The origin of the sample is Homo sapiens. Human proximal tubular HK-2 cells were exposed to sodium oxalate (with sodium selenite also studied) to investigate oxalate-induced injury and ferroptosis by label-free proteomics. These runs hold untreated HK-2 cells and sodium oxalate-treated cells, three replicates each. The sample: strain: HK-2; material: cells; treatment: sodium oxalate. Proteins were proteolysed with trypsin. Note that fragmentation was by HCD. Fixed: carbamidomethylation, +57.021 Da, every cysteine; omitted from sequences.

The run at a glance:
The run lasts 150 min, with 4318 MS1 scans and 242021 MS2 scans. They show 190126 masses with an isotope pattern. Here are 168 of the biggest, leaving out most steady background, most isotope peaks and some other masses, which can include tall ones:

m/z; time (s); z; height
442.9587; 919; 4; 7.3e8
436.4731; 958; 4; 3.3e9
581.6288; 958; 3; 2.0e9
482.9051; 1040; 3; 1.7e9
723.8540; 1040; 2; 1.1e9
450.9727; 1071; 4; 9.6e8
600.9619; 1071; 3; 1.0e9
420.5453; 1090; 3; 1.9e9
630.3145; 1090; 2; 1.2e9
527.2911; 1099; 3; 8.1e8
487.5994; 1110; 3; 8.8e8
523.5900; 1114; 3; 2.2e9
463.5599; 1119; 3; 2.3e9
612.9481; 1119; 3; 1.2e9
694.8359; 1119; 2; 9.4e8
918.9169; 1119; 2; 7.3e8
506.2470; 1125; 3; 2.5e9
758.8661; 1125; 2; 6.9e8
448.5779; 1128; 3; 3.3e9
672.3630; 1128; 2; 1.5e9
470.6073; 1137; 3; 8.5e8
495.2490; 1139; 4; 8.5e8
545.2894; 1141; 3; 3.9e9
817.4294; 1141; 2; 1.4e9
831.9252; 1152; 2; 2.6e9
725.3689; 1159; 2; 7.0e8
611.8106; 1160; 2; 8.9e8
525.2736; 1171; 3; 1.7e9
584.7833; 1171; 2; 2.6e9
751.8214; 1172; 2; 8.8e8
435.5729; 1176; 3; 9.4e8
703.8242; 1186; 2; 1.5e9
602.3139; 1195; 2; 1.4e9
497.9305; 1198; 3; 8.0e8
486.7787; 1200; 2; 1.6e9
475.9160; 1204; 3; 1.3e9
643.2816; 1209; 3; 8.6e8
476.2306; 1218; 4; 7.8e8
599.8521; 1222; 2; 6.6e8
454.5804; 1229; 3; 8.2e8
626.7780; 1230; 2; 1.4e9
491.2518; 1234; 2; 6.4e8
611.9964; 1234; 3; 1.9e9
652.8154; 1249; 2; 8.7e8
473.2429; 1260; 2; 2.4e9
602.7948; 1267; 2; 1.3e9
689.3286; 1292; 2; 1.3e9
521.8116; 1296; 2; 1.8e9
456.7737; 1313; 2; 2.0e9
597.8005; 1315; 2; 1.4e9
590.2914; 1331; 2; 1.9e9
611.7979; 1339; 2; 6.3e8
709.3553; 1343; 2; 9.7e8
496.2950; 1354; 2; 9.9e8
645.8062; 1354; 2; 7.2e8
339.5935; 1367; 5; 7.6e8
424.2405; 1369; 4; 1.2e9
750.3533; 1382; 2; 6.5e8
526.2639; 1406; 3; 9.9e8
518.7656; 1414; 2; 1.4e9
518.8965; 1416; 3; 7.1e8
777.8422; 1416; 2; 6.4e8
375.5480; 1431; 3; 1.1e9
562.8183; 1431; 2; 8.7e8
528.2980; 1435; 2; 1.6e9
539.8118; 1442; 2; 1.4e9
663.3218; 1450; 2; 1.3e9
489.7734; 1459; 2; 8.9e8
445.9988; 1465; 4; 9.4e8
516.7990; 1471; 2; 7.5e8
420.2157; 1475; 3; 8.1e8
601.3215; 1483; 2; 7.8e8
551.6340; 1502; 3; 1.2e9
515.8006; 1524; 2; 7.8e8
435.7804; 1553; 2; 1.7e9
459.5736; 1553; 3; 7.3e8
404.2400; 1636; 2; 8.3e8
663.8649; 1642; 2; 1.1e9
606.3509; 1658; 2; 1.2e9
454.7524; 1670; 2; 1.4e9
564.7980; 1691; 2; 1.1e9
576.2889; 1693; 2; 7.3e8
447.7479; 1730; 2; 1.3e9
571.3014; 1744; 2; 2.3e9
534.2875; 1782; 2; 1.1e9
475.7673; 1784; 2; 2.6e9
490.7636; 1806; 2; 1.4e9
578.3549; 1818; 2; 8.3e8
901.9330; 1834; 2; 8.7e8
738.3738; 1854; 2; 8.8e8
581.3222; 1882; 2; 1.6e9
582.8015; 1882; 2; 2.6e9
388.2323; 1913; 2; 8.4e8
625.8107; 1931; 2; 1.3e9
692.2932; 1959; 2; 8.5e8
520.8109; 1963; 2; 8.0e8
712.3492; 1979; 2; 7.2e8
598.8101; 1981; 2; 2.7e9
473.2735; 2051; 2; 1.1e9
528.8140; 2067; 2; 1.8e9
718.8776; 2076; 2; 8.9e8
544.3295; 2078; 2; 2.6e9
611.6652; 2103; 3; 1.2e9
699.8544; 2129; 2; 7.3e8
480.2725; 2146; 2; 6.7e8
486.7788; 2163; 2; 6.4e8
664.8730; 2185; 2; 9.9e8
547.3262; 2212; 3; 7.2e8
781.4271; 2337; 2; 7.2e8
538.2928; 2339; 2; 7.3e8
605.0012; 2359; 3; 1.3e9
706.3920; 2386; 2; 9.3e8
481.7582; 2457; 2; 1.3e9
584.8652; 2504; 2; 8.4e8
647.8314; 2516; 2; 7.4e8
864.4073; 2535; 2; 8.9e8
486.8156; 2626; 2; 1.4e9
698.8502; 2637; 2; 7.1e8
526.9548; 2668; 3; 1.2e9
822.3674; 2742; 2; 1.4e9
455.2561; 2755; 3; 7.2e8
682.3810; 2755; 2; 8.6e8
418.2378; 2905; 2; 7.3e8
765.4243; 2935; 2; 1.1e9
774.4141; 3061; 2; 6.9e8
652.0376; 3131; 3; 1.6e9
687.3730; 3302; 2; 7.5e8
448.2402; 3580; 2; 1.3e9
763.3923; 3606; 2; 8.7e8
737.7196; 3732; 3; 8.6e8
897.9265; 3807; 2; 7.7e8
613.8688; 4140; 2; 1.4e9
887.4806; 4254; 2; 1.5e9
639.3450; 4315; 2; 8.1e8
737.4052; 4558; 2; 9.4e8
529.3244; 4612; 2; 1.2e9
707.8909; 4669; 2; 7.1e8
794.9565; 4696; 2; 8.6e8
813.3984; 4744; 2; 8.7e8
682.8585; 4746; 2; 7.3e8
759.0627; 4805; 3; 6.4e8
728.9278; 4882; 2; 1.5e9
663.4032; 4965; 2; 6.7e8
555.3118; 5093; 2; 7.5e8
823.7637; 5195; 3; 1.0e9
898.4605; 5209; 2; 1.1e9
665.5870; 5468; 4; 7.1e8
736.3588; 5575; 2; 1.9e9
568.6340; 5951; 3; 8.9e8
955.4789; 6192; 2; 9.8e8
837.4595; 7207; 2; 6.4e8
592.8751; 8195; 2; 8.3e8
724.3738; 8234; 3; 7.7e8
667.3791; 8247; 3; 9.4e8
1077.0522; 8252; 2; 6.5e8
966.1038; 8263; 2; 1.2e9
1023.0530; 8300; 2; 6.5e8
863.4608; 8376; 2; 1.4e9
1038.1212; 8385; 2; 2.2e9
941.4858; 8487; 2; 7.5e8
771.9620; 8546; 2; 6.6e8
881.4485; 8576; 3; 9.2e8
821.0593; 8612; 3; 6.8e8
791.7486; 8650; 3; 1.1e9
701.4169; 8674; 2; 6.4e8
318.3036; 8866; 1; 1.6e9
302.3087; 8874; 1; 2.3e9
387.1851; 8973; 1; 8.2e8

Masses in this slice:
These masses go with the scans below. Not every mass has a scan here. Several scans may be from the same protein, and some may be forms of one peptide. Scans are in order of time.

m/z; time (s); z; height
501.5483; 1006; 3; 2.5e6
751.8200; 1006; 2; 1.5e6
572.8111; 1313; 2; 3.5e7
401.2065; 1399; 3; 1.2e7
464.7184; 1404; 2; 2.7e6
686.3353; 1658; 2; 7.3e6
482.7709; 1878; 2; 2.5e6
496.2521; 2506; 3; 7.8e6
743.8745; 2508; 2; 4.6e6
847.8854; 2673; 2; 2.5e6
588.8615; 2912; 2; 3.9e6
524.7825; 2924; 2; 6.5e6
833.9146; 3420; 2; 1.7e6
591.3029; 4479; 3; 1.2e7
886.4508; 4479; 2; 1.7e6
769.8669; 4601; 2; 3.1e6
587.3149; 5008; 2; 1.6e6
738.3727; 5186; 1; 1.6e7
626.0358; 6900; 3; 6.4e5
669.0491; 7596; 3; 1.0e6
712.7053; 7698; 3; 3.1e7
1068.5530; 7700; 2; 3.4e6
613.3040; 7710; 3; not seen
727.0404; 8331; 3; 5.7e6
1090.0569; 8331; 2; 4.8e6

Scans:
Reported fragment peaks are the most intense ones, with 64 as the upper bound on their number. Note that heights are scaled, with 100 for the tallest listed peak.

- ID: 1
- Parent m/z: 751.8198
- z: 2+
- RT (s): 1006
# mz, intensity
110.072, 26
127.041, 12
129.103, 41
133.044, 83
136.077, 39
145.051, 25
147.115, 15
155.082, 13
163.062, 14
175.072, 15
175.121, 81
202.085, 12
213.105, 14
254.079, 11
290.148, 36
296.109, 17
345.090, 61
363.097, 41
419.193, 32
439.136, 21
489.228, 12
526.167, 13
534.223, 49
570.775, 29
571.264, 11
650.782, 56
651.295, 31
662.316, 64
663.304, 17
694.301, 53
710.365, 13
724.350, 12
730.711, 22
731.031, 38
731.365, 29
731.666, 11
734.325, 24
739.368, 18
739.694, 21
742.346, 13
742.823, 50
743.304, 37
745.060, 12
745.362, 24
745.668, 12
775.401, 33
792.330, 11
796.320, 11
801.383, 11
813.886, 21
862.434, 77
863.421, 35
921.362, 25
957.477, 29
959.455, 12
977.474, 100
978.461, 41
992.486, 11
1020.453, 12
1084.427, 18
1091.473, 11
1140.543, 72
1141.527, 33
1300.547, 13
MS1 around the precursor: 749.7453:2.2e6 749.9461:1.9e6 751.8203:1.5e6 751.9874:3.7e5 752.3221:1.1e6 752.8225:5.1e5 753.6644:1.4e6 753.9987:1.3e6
Ranked matches:
#1 DSCYDSIKDEDR (99%)
Source protein: WD repeat and FYVE domain-containing protein 1 (WDFY1, Q8IWB7)
Assignments: 133.044: imm C(cam), 136.077: imm Y, 175.072: a2+, 175.121: y1+, 290.148: y2+, 345.090: b3-H2O+, 363.097: b3+, 419.193: y3+, 489.228: y8++, 526.167: b4+, 534.223: y4+, 570.775: y9++, 650.782: y10++, 662.316: y5+, 694.301: y11++, 742.823: p-H2O++, 743.304: p-NH3++, 775.401: y6+, 862.434: y7+, 959.455: y8-H2O+, 977.474: y8+, 1084.427: b9+, 1140.543: y9+, 1300.547: y10+

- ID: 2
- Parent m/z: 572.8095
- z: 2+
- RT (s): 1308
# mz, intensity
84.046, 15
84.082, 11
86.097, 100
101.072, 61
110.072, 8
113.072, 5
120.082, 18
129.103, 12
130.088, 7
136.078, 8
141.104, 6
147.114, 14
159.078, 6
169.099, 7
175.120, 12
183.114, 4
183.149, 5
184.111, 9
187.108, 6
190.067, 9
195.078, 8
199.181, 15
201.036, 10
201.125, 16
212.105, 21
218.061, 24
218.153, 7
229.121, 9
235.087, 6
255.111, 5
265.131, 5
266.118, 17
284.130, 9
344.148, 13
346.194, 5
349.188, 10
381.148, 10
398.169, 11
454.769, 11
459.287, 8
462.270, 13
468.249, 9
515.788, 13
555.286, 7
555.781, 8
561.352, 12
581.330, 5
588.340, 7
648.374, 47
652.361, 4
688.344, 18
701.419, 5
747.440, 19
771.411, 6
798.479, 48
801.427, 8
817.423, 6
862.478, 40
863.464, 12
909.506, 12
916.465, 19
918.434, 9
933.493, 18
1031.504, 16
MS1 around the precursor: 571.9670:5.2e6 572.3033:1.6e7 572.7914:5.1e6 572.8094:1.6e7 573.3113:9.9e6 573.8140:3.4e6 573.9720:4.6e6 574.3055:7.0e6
Ranked matches:
#1 NPADVSVISSR (99%)
Source protein: Small ribosomal subunit protein uS2 (RPSA, P08865) (or a close relative)
Assignments: 86.097: imm L/I, 141.104: PA-CO internal, 169.099: PA internal, 175.120: y1+, 183.114: IS-H2O internal, 184.111: a2+, 187.108: VS internal, 195.078: b2-NH3+, 201.125: IS internal, 212.105: b2+, 265.131: b3-H2O+, 266.118: b3-NH3+, 349.188: y3+, 381.148: b4-NH3+, 398.169: b4+, 462.270: y4+, 515.788: y10++, 561.352: y5+, 648.374: y6+, 747.440: y7+, 862.478: y8+, 916.465: y9-NH3+, 933.493: y9+

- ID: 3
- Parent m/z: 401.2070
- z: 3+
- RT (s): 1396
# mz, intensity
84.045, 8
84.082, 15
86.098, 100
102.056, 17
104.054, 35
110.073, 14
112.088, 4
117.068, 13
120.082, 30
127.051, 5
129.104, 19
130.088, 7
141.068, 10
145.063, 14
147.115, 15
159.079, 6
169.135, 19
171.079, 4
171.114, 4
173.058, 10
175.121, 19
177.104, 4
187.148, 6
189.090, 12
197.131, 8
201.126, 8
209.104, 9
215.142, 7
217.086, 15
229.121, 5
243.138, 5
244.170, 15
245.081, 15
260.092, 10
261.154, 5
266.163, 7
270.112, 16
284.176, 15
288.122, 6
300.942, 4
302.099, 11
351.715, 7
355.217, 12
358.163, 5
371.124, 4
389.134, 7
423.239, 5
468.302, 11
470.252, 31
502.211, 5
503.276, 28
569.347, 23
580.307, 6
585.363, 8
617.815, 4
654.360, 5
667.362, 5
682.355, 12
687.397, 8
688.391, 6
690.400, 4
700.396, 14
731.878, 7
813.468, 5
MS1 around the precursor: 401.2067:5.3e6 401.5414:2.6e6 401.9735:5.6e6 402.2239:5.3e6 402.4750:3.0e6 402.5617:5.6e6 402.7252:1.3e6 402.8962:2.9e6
Ranked matches:
#1 SGDELMTLAHK (99%)
Source protein: Serine-threonine kinase receptor-associated protein (STRAP, Q9Y3F4)
Assignments: 84.045: imm E-H2O, 84.082: imm K-NH3, 86.098: imm L/I, 102.056: imm E, 104.054: imm M, 110.073: imm H, 117.068: a2+, 127.051: b2-H2O+, 129.104: y1-H2O+, 130.088: y1-NH3+, 145.063: b2+, 147.115: y1+, 260.092: b3+, 266.163: y2-H2O+, 284.176: y2+, 355.217: y3+, 358.163: DEL internal, 371.124: b4-H2O+, 389.134: b4+, 423.239: TLAH internal, 468.302: y4+, 502.211: b5+, 569.347: y5+, 700.396: y6+, 813.468: y7+

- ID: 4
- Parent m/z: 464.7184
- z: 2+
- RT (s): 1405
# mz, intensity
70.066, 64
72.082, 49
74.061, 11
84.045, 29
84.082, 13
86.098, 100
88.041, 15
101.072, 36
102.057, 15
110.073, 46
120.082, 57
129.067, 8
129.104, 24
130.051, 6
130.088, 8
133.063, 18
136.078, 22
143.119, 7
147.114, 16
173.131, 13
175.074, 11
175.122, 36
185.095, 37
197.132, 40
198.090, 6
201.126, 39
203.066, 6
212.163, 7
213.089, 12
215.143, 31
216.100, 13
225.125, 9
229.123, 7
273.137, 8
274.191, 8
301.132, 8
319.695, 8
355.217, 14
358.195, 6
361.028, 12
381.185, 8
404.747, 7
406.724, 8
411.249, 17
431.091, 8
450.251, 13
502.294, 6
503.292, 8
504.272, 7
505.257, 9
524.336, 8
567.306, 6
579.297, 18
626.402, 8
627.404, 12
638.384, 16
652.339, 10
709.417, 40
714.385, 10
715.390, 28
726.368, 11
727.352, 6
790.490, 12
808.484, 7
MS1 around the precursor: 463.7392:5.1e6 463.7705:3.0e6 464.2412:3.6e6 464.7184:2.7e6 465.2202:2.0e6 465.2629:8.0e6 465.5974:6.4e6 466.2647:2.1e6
Ranked matches:
#1 DSFEQFR (40%)
#2 anything else (60%)
Source protein: Bromodomain-containing protein 4 (BRD4, O60885), if the peptide is right
Assignments: 84.045: imm E-H2O, 88.041: a1+, 101.072: imm Q, 102.057: imm E, 120.082: imm F, 175.074: a2+, 175.122: y1+, 203.066: b2+, 450.251: y3+, 579.297: y4+, 726.368: y5+

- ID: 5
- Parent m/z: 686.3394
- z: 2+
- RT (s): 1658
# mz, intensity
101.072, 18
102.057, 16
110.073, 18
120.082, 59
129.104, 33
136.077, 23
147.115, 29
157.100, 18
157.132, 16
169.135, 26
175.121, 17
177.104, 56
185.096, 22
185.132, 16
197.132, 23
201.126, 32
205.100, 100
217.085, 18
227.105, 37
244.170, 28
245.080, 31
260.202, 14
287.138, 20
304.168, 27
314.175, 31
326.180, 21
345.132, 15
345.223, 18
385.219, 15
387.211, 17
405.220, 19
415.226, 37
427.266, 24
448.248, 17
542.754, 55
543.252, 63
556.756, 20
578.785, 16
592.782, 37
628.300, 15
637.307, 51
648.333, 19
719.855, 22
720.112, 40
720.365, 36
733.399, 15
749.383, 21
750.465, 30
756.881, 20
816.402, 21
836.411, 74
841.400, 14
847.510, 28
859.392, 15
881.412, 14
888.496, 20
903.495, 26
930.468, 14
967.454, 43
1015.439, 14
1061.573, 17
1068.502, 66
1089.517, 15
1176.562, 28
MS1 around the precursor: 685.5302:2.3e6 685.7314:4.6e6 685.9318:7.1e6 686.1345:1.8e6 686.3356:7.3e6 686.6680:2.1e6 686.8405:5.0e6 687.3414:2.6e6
Ranked matches:
#1 GFVTMSTAEEATK (99%)
Source protein: Scaffold attachment factor B1 (SAFB, Q15424)
Assignments: 102.057: imm E, 120.082: imm F, 129.104: y1-H2O+, 147.115: y1+, 177.104: a2+, 205.100: b2+, 304.168: b3+, 387.211: b4-H2O+, 405.220: b4+, 448.248: y4+, 648.333: y6+, 749.383: y7+, 836.411: y8+, 967.454: y9+, 1068.502: y10+

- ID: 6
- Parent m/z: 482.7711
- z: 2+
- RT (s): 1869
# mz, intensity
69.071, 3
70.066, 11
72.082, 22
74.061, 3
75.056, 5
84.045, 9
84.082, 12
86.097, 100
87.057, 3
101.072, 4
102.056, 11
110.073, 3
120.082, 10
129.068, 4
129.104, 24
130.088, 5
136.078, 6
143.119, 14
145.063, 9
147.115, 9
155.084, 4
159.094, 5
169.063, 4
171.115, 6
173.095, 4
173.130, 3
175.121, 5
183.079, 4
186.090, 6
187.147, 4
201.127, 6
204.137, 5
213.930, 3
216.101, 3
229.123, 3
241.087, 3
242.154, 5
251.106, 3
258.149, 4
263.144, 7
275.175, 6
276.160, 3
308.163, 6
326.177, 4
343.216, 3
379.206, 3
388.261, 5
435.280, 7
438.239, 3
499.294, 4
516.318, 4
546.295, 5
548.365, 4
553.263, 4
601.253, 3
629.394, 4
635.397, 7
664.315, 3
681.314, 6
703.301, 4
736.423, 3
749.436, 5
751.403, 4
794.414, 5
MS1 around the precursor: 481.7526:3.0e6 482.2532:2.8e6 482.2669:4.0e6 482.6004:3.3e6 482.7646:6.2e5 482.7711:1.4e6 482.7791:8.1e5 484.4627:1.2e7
Ranked matches:
#1 SGANSIFLR (75%)
#2 anything else (25%)
Source protein: Bystin (BYSL, Q13895), if the peptide is right
Assignments: 86.097: imm L/I, 87.057: imm N, 120.082: imm F, 145.063: b2+, 175.121: y1+, 216.101: b3+, 435.280: y3+, 548.365: y4+, 635.397: y5+, 749.436: y6+

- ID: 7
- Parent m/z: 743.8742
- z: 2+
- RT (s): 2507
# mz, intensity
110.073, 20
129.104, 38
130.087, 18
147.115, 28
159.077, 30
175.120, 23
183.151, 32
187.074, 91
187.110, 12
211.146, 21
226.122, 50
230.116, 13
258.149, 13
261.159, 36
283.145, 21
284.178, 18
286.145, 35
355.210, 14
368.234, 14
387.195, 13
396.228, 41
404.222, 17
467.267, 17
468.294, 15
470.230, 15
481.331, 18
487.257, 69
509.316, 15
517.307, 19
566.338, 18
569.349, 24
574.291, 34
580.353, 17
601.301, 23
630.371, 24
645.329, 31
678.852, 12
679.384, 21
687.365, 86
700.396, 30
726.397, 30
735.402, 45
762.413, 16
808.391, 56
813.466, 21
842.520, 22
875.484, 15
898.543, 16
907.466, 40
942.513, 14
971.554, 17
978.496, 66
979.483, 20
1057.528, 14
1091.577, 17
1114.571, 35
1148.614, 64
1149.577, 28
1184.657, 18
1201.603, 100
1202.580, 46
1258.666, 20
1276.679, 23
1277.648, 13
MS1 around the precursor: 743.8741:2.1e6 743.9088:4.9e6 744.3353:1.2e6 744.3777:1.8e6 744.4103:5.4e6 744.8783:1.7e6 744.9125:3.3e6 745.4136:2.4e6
Compared with scan 3, the neutral mass is about 285.13 Da heavier. Recurring here: scan 3's y1+, y2+, y3+, y4+, y5+, y6+ and y7+.
Ranked matches:
#1 DAVSGDELMTLAHK (99%)
Source protein: Serine-threonine kinase receptor-associated protein (STRAP, Q9Y3F4)
Assignments: 110.073: imm H, 129.104: y1-H2O+, 130.087: y1-NH3+, 147.115: y1+, 159.077: a2+, 187.074: b2+, 258.149: a3+, 284.178: y2+, 286.145: b3+, 355.210: y3+, 468.294: y4+, 569.349: y5+, 601.301: y11++, 700.396: y6+, 813.466: y7+, 942.513: y8+, 1057.528: y9+, 1114.571: y10+, 1201.603: y11+

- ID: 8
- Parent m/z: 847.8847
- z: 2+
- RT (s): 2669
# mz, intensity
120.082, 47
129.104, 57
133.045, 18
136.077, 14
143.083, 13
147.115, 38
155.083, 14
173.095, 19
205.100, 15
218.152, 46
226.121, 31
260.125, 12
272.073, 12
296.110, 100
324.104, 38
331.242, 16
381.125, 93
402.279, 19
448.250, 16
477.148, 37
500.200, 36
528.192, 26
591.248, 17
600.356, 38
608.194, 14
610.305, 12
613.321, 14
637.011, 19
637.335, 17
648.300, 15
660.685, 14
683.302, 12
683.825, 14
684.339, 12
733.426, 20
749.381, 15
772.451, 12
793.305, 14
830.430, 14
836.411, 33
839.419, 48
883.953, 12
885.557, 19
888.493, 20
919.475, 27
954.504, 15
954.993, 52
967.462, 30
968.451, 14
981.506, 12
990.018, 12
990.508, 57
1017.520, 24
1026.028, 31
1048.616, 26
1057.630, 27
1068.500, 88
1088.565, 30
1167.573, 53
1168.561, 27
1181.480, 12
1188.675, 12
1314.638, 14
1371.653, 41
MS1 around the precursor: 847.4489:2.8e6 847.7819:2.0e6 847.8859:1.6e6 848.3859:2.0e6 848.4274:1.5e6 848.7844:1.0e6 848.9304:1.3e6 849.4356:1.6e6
Compared with scan 5, the neutral mass is about 323.09 Da heavier. The peaks in common include scan 5's y1+, y4+, y7+, y8+, y9+ and y10+. Moved by the same mass: scan 5's b2+ to 528.192 (b4+ here).
Ranked matches:
#1 CYGFVTMSTAEEATK (99%)
Source protein: Scaffold attachment factor B1 (SAFB, Q15424)
Assignments: 120.082: imm F, 129.104: y1-H2O+, 133.045: a1+, 136.077: imm Y, 147.115: y1+, 260.125: STA internal, 296.110: a2+, 324.104: b2+, 381.125: b3+, 448.250: y4+, 500.200: a4+, 528.192: b4+, 749.381: y7+, 836.411: y8+, 967.462: y9+, 1068.500: y10+, 1167.573: y11+, 1314.638: y12+, 1371.653: y13+

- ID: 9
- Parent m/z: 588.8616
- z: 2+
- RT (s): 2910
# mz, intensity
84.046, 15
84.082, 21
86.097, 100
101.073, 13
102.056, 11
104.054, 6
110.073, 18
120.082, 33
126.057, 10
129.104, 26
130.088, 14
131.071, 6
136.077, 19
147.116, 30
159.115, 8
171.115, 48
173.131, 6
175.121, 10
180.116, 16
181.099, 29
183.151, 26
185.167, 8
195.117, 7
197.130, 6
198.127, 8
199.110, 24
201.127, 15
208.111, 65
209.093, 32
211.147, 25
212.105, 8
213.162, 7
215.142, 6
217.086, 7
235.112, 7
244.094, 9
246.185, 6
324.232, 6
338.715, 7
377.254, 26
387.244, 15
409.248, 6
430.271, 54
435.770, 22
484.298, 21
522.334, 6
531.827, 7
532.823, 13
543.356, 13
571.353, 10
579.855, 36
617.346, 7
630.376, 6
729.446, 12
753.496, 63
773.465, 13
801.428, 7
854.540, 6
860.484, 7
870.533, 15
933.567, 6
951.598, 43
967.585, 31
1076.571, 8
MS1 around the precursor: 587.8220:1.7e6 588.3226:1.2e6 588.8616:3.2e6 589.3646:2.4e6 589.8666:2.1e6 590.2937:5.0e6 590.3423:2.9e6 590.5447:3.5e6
Ranked matches:
#1 QPPTPLLPSVK (99%)
Source protein: Bromodomain-containing protein 4 (BRD4, O60885)
Assignments: 84.046: imm Q-NH3, 84.082: imm K-NH3, 86.097: imm L/I, 101.073: a1+, 129.104: y1-H2O+, 130.088: y1-NH3+, 147.116: y1+, 171.115: PT-CO internal, 181.099: PT-H2O internal, 183.151: PL-CO internal, 195.117: PP internal, 198.127: a2+, 199.110: PT internal, 208.111: b2-H2O+, 209.093: b2-NH3+, 211.147: PL internal, 246.185: y2+, 324.232: PLL internal, 377.254: y7++, 409.248: PTPL internal, 430.271: y4+, 522.334: PTPLL internal, 543.356: y5+, 579.855: p-H2O++, 753.496: y7+, 854.540: y8+, 951.598: y9+

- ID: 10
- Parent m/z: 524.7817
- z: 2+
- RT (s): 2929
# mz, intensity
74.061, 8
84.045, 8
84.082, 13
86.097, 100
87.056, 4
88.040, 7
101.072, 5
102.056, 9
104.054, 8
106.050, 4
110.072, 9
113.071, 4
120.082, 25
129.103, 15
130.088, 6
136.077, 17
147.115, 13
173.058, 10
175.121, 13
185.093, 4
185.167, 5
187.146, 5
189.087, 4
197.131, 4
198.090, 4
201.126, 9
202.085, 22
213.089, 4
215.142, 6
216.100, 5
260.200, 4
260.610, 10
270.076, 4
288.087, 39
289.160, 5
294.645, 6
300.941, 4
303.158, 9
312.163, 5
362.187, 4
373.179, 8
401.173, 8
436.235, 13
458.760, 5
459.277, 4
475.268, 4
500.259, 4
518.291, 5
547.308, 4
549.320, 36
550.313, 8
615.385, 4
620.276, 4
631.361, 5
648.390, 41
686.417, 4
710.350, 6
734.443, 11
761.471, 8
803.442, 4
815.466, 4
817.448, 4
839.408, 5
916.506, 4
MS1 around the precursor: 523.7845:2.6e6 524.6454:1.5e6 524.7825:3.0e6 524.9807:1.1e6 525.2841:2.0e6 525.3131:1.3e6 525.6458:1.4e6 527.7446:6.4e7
Ranked matches:
#1 DGDIVIFNR (99%)
Source protein: DNA-directed RNA polymerase II subunit RPB1 (POLR2A, P24928)
Assignments: 86.097: imm L/I, 87.056: imm N, 88.040: a1+, 120.082: imm F, 173.058: b2+, 175.121: y1+, 270.076: b3-H2O+, 288.087: b3+, 373.179: a4+, 401.173: b4+, 436.235: y3+, 549.320: y4+, 631.361: y5-NH3+, 648.390: y5+, 761.471: y6+, 916.506: y8-NH3+

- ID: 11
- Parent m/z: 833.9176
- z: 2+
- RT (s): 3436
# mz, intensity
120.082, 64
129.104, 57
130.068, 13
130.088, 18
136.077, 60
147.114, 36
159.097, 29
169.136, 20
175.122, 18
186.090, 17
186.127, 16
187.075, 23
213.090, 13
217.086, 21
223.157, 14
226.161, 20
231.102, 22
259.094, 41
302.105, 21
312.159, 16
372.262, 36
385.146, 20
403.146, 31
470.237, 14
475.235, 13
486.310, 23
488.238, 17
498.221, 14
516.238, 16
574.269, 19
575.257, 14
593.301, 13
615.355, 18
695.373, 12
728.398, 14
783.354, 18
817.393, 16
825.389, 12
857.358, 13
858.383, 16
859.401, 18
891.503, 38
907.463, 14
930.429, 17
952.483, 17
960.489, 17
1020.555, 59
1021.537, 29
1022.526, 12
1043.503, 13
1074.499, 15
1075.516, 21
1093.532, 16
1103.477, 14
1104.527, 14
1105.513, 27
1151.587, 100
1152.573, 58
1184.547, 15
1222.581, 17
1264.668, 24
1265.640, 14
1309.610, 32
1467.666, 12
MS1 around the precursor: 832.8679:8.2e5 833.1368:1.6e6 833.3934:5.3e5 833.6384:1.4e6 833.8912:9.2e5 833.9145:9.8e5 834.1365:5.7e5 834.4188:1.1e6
Ranked matches:
#1 GEDTLMEYLENPKK (99%)
Source protein: Cytochrome c (CYCS, P99999)
Assignments: 129.104: y1-H2O+, 130.088: y1-NH3+, 136.077: imm Y, 147.114: y1+, 187.075: b2+, 302.105: b3+, 372.262: y3+, 385.146: b4-H2O+, 403.146: b4+, 486.310: y4+, 488.238: a5+, 498.221: b5-H2O+, 516.238: b5+, 615.355: y5+, 825.389: p-NH3++, 891.503: y7+, 1020.555: y8+, 1151.587: y9+, 1264.668: y10+

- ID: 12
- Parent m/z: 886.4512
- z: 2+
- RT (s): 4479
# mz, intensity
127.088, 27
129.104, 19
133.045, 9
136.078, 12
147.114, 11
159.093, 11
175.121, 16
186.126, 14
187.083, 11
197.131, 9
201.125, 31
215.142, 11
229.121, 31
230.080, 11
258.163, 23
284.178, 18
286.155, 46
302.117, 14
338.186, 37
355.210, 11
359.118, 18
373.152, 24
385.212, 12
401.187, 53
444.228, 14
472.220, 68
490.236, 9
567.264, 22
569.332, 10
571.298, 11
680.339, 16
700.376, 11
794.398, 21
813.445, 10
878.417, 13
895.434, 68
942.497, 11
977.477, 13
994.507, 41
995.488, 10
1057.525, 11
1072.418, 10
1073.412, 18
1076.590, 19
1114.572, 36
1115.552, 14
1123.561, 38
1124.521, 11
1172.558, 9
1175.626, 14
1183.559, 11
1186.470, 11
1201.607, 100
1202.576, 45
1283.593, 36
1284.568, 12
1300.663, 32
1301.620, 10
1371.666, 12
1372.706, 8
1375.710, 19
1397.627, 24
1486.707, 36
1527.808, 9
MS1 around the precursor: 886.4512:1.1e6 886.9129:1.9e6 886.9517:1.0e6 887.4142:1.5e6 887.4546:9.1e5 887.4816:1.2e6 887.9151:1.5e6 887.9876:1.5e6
Relative to scan 7, the neutral mass is about 285.15 Da heavier. Shared peaks include that scan's y1+, y3+, y8+, y9+, y10+ and y11+. Moved by the same mass: scan 7's b2+ to 472.220 (b4+ here), b3+ to 571.298 (b5+ here), y2+ to 569.332 (y5+ here).
Ranked matches:
#1 VWDAVSGDELMTLAHK (99%)
Source protein: Serine-threonine kinase receptor-associated protein (STRAP, Q9Y3F4)
Assignments: 129.104: y1-H2O+, 147.114: y1+, 159.093: imm W, 258.163: a2+, 286.155: b2+, 338.186: y3-NH3+, 355.210: y3+, 373.152: WDA internal, 401.187: b3+, 444.228: a4+, 472.220: b4+, 569.332: y5+, 571.298: b5+, 700.376: y6+, 942.497: y8+, 1057.525: y9+, 1114.572: y10+, 1183.559: y11-H2O+, 1201.607: y11+, 1300.663: y12+, 1486.707: y14+

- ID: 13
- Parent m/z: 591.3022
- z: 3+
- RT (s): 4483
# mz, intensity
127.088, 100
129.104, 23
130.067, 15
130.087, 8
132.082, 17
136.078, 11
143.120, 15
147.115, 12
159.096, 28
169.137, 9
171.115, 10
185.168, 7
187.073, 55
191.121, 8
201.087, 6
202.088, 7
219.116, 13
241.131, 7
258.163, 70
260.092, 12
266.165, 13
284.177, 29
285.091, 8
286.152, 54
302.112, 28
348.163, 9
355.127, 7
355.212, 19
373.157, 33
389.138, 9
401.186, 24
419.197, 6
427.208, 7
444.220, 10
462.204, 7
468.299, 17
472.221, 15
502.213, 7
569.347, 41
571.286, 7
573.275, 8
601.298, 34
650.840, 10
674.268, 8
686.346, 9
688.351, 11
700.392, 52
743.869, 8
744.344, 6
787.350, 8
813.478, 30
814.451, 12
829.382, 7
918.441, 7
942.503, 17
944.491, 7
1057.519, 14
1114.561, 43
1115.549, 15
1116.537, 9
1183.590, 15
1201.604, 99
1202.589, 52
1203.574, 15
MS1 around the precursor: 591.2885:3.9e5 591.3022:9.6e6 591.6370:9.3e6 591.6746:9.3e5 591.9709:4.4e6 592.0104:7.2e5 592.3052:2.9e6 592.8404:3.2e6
Same neutral mass as scan 12, in a different charge state and at about the same time. The peaks in common include that scan's b5+, y1+, y3+, y6+, y8+, y9+, y10+ and y11+.
Ranked matches:
#1 VWDAVSGDELMTLAHK (99%)
Source protein: Serine-threonine kinase receptor-associated protein (STRAP, Q9Y3F4)
Assignments: 129.104: y1-H2O+, 130.087: y1-NH3+, 143.120: AV-CO internal, 147.115: y1+, 171.115: AV internal, 187.073: DA internal, 258.163: a2+, 260.092: SGD internal, 266.165: y2-H2O+, 284.177: y2+, 286.152: b2+, 355.212: y3+, 373.157: WDA internal, 401.186: b3+, 468.299: y4+, 472.221: b4+, 569.347: y5+, 571.286: b5+, 601.298: y11++, 650.840: y12++, 686.346: y13++, 700.392: y6+, 743.869: y14++, 813.478: y7+, 942.503: y8+, 1057.519: y9+, 1114.561: y10+, 1183.590: y11-H2O+, 1201.604: y11+

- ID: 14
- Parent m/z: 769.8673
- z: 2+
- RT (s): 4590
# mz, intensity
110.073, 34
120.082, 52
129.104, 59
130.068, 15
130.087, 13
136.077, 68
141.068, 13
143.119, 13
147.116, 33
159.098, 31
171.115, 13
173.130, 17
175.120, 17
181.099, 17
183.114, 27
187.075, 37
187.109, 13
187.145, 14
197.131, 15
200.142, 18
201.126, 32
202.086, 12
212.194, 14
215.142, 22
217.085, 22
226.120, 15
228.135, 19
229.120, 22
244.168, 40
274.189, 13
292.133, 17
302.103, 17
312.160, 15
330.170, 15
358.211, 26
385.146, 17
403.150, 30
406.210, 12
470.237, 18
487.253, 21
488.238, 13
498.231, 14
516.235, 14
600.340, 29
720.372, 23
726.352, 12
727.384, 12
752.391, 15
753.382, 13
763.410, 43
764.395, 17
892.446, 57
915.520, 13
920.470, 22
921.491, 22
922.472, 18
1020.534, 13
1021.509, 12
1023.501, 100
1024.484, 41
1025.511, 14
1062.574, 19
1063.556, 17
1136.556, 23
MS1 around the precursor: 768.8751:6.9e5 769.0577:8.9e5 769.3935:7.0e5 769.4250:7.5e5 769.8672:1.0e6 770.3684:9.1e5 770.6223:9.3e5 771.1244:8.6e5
Compared with scan 11, this peptide measures about 128.10 Da lighter. The peaks in common include that scan's b2+, b3+, b4+, b5+ and y1+. Moved by the same mass: scan 11's y3+ to 244.168 (y2+ here), y4+ to 358.211 (y3+ here), y5+ to 487.253 (y4+ here), y7+ to 763.410 (y6+ here), y8+ to 892.446 (y7+ here).
Ranked matches:
#1 GEDTLMEYLENPK (99%)
Source protein: Cytochrome c (CYCS, P99999)
Assignments: 129.104: y1-H2O+, 130.087: y1-NH3+, 136.077: imm Y, 147.116: y1+, 187.075: b2+, 244.168: y2+, 302.103: b3+, 312.160: DTL-H2O internal, 330.170: DTL internal, 358.211: y3+, 385.146: b4-H2O+, 403.150: b4+, 470.237: y4-NH3+, 487.253: y4+, 488.238: a5+, 498.231: b5-H2O+, 516.235: b5+, 600.340: y5+, 763.410: y6+, 892.446: y7+, 1023.501: y8+, 1136.556: y9+

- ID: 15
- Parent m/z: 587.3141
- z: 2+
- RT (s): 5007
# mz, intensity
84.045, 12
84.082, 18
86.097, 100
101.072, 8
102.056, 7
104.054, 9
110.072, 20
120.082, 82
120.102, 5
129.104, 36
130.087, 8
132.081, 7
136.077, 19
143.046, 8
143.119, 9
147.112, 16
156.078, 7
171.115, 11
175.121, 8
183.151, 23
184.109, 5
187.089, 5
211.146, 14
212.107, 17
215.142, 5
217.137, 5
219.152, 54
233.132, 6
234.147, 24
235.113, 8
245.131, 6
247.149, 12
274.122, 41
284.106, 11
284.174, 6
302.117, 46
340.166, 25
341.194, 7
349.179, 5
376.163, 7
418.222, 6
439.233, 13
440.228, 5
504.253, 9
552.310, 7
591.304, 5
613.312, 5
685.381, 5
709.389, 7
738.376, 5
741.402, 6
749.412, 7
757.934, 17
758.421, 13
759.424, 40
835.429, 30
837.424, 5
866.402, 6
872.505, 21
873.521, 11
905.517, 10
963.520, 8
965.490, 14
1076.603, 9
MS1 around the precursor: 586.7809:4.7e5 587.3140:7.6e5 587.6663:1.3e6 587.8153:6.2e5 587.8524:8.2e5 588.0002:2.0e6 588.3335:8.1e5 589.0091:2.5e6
Ranked matches:
#1 DWIGTFLGHK (99%)
Source protein: Serine-threonine kinase receptor-associated protein (STRAP, Q9Y3F4)
Assignments: 84.082: imm K-NH3, 86.097: imm L/I, 110.072: imm H, 120.082: imm F, 129.104: y1-H2O+, 130.087: y1-NH3+, 143.119: IG-CO internal, 147.112: y1+, 171.115: IG internal, 274.122: a2+, 284.106: b2-H2O+, 284.174: y2+, 302.117: b2+, 341.194: y3+, 685.381: y6-NH3+, 741.402: y7-H2O+, 759.424: y7+, 872.505: y8+

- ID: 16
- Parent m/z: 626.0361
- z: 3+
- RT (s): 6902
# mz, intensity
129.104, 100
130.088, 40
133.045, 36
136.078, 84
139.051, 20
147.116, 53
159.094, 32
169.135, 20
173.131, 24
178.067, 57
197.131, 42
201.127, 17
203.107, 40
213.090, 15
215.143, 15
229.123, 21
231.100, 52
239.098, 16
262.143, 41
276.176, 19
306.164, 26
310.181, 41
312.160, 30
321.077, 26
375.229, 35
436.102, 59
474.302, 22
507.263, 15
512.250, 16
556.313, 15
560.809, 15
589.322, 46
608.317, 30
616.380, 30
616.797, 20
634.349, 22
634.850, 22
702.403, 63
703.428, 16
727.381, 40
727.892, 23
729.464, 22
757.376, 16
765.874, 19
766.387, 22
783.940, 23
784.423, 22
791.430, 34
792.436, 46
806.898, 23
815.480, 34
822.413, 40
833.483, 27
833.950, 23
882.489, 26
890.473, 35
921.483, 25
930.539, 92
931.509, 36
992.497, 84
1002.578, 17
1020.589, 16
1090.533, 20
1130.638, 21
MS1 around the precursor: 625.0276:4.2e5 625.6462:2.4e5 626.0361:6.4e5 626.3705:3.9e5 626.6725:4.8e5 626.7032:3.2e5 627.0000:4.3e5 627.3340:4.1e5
Ranked matches:
#1 LPVLWHQCLLTLVQR (90%)
Source protein: Bystin (BYSL, Q13895)
Assignments: 133.045: imm C(cam), 159.094: imm W, 616.380: y5+, 634.349: y10++, 634.850: y10++ M+1, 727.381: y11++, 729.464: y6+, 783.940: y12++, 833.483: y13++, 1002.578: y8+, 1130.638: y9+

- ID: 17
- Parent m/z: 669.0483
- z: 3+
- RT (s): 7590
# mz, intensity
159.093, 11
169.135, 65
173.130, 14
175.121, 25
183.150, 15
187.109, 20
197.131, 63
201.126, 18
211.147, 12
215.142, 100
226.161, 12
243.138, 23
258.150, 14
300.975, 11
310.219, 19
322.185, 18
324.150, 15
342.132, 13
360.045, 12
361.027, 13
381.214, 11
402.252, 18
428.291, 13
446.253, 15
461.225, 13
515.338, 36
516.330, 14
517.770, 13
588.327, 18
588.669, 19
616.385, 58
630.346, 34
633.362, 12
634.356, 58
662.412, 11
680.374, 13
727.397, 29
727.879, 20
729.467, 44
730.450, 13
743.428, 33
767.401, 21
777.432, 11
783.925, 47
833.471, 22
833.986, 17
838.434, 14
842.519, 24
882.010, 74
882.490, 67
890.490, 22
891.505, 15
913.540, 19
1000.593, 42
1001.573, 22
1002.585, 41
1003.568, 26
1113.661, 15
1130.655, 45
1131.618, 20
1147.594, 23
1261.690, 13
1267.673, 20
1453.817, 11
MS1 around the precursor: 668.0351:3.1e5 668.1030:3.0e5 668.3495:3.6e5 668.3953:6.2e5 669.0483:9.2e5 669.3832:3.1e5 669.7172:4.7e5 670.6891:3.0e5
Relative to scan 16, this peptide measures about 129.04 Da heavier. Shared peaks include that scan's y5+, y6+, y8+, y9+, y10++, y11++, y12++ and y13++.
Ranked matches:
#1 ELPVLWHQCLLTLVQR (99%)
Source protein: Bystin (BYSL, Q13895)
Assignments: 159.093: imm W, 169.135: PV-CO internal, 175.121: y1+, 183.150: LP-CO internal, 197.131: PV internal, 211.147: LP internal, 215.142: a2+, 243.138: b2+, 322.185: b3-H2O+, 324.150: WH internal, 402.252: y3+, 515.338: y4+, 616.385: y5+, 633.362: PVLWH internal, 634.356: y10++, 727.397: y11++, 729.467: y6+, 783.925: y12++, 833.471: y13++, 882.010: y14++, 1002.585: y8+, 1130.655: y9+, 1267.673: y10+, 1453.817: y11+

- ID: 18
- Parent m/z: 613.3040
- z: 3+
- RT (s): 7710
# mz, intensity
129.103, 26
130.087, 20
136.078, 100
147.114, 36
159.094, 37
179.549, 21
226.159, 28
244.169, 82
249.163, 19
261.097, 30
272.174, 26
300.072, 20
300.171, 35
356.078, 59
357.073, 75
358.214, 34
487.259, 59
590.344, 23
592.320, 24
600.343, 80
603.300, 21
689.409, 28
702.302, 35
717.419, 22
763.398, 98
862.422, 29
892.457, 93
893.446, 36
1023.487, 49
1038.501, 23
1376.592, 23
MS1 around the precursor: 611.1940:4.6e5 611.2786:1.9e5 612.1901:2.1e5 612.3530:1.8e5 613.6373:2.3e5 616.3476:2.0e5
Compared with scan 14, this peptide measures about 299.17 Da heavier. Recurring here: scan 14's y1+, y2+, y3+, y4+, y5+, y6+, y7+ and y8+.
Ranked matches:
#1 IWGEDTLMEYLENPK (99%)
Source protein: Cytochrome c (CYCS, P99999)
Assignments: 129.103: y1-H2O+, 130.087: y1-NH3+, 136.078: imm Y, 147.114: y1+, 159.094: imm W, 226.159: y2-H2O+, 244.169: y2+, 272.174: a2+, 300.171: b2+, 358.214: y3+, 487.259: y4+, 600.343: y5+, 702.302: b6+, 763.398: y6+, 892.457: y7+, 1023.487: y8+

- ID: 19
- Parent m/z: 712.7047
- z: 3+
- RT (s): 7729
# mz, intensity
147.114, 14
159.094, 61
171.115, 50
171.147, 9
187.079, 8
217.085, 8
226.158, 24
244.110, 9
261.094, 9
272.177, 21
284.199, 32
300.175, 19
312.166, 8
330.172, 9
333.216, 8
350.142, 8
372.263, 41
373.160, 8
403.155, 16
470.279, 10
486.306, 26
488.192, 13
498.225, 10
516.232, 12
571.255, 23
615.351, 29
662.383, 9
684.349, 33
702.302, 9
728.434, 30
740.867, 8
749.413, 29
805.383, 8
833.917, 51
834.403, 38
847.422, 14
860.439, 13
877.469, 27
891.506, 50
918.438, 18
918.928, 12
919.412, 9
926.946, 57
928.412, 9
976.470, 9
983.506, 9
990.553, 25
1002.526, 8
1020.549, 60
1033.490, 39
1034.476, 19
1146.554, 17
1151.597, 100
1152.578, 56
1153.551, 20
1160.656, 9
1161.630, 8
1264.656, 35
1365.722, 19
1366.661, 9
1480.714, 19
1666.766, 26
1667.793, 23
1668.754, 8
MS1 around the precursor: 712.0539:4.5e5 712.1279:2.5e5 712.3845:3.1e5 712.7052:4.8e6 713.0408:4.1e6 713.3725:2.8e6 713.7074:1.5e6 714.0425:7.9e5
Compared with scan 11, the neutral mass is about 469.27 Da heavier. Shared peaks include scan 11's y1+, y3+, y4+, y5+, y7+, y8+, y9+ and y10+.
Ranked matches:
#1 GIIWGEDTLMEYLENPKK (99%)
Source protein: Cytochrome c (CYCS, P99999)
Assignments: 147.114: y1+, 159.094: imm W, 171.115: b2+, 217.085: DT internal, 226.158: PK internal, 244.110: WG internal, 261.094: ME internal, 272.177: IW-CO internal, 284.199: b3+, 300.175: IW internal, 372.263: y3+, 470.279: b4+, 486.306: y4+, 615.351: y5+, 728.434: y6+, 740.867: y12++, 805.383: y13++, 833.917: y14++, 891.506: y7+, 918.438: y15-NH3++, 926.946: y15++, 983.506: y16++, 1002.526: y8-H2O+, 1020.549: y8+, 1151.597: y9+, 1264.656: y10+, 1365.722: y11+, 1480.714: y12+

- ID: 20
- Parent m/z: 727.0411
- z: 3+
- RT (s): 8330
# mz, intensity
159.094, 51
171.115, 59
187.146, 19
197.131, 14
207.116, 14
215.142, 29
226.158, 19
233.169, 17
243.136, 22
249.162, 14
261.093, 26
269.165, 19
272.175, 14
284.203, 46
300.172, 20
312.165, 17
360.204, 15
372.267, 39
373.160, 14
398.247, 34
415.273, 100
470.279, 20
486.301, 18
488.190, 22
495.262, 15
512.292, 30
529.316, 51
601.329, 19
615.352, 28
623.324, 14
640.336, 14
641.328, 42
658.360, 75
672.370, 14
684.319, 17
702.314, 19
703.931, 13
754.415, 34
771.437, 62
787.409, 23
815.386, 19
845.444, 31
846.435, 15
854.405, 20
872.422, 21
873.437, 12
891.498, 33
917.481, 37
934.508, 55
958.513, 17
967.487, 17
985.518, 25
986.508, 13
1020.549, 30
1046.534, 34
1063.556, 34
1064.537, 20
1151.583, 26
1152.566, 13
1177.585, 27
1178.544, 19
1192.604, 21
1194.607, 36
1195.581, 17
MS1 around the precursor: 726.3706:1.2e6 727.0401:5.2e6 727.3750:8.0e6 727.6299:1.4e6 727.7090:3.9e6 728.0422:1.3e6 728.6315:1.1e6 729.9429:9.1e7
Relative to scan 19, the neutral mass is about 43.01 Da heavier. Shared peaks include that scan's b2+, b3+ and b4+. Shifted by that mass: scan 19's y3+ to 415.273, y4+ to 529.316, y5+ to 658.360, y6+ to 771.437, y7+ to 934.508.
Ranked matches:
#1 GIIWGEDTLMEYLENPK(+43.01)K (85%)
#2 GIIWGEDTLMEYLENPKK(+43.01) (5%)
Source protein: Cytochrome c (CYCS, P99999)
Assignments for the leading candidate: 159.094: imm W, 171.115: b2+, 187.146: TL-CO internal, 197.131: TL-H2O internal, 215.142: TL internal, 243.136: LE internal, 261.093: ME internal, 269.165: PK(+43.01) internal, 284.203: b3+, 300.172: IW internal, 398.247: y3-NH3+, 415.273: y3+, 470.279: b4+, 512.292: y4-NH3+, 529.316: y4+, 640.336: y5-H2O+, 641.328: y5-NH3+, 658.360: y5+, 754.415: y6-NH3+, 771.437: y6+, 854.405: b8-H2O+, 872.422: b8+, 917.481: y7-NH3+, 934.508: y7+, 967.487: b9-H2O+, 985.518: b9+, 1046.534: y8-NH3+, 1063.556: y8+, 1177.585: y9-NH3+, 1194.607: y9+

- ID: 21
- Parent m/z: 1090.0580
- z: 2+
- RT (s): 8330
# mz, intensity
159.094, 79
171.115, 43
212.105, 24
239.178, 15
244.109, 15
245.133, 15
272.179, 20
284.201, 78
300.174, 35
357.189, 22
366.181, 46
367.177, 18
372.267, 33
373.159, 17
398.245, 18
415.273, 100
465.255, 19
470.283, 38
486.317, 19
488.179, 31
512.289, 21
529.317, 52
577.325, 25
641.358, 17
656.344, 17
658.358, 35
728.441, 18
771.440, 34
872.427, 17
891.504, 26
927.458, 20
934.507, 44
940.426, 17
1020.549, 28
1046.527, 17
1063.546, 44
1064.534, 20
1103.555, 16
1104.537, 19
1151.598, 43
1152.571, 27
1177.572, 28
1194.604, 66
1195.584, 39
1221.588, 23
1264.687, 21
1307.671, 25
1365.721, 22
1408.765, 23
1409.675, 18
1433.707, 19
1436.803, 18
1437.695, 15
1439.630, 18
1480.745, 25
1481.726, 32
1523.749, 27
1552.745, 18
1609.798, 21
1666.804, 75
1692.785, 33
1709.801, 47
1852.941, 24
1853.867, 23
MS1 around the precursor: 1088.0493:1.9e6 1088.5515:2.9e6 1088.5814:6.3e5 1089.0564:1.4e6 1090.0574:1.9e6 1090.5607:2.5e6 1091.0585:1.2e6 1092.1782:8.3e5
Same neutral mass as scan 20, at another charge and at about the same time. The peaks in common include that scan's b8+, y3+, y4+, y5+, y6+, y7+, y8+ and y9+.
Ranked matches:
#1 GIIWGEDTLMEYLENPK(+43.01)K (80%)
#2 GIIWGEDTLMEYLENPKK(+43.01) (10%)
Source protein: Cytochrome c (CYCS, P99999)
Assignments for the leading candidate: 159.094: imm W, 171.115: b2+, 212.105: NP internal, 244.109: WG internal, 245.133: LM internal, 272.179: IW-CO internal, 284.201: b3+, 300.174: IW internal, 398.245: y3-NH3+, 415.273: y3+, 470.283: b4+, 488.179: WGED internal, 512.289: y4-NH3+, 529.317: y4+, 656.344: b6+, 658.358: y5+, 771.440: y6+, 872.427: b8+, 934.507: y7+, 1046.527: y8-NH3+, 1063.546: y8+, 1177.572: y9-NH3+, 1194.604: y9+, 1307.671: y10+, 1523.749: y12+, 1692.785: y14-NH3+, 1709.801: y14+

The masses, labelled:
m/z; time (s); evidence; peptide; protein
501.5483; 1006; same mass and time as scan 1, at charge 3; DSCYDSIKDEDR; WDFY1
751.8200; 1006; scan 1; DSCYDSIKDEDR; WDFY1
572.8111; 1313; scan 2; NPADVSVISSR; RPSA (or a close relative)
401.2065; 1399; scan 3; SGDELMTLAHK; STRAP
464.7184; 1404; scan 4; DSFEQFR (only a guess); BRD4, if the peptide is right
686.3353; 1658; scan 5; GFVTMSTAEEATK; SAFB
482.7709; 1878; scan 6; SGANSIFLR (uncertain); BYSL, if the peptide is right
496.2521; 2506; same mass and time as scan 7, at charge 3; DAVSGDELMTLAHK; STRAP
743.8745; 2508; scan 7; DAVSGDELMTLAHK; STRAP
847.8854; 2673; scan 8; CYGFVTMSTAEEATK; SAFB
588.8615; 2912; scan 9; QPPTPLLPSVK; BRD4
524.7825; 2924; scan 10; DGDIVIFNR; POLR2A
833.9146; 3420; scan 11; GEDTLMEYLENPKK; CYCS
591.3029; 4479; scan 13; VWDAVSGDELMTLAHK; STRAP
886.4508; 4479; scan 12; VWDAVSGDELMTLAHK; STRAP
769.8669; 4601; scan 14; GEDTLMEYLENPK; CYCS
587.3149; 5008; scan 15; DWIGTFLGHK; STRAP
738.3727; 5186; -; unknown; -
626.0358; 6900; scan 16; LPVLWHQCLLTLVQR; BYSL
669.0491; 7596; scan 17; ELPVLWHQCLLTLVQR; BYSL
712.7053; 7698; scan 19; GIIWGEDTLMEYLENPKK; CYCS
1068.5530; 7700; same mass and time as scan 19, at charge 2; GIIWGEDTLMEYLENPKK; CYCS
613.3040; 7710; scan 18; IWGEDTLMEYLENPK; CYCS
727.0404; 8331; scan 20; GIIWGEDTLMEYLENPK(+43.01)K (site uncertain); CYCS
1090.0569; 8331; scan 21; GIIWGEDTLMEYLENPK(+43.01)K (site uncertain); CYCS

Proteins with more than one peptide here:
- Scans 3, 7, 12, 13 and 15: 4 peptides of Serine-threonine kinase receptor-associated protein (STRAP, Q9Y3F4). These scans cover residues 50-59 and 85-100 of its 350 residues.
- Scans 5 and 8: 2 peptides of Scaffold attachment factor B1 (SAFB, Q15424). These scans cover residues 448-462 of its 915 residues.
- Scans 11, 14, 18, 19, 20 and 21: 4 peptides of Cytochrome c (CYCS, P99999). These scans cover residues 57-74 of its 105 residues.
- Scans 16 and 17: 2 peptides of Bystin (BYSL, Q13895). These scans cover residues 373-388 of its 437 residues. Scan 6 may belong here too.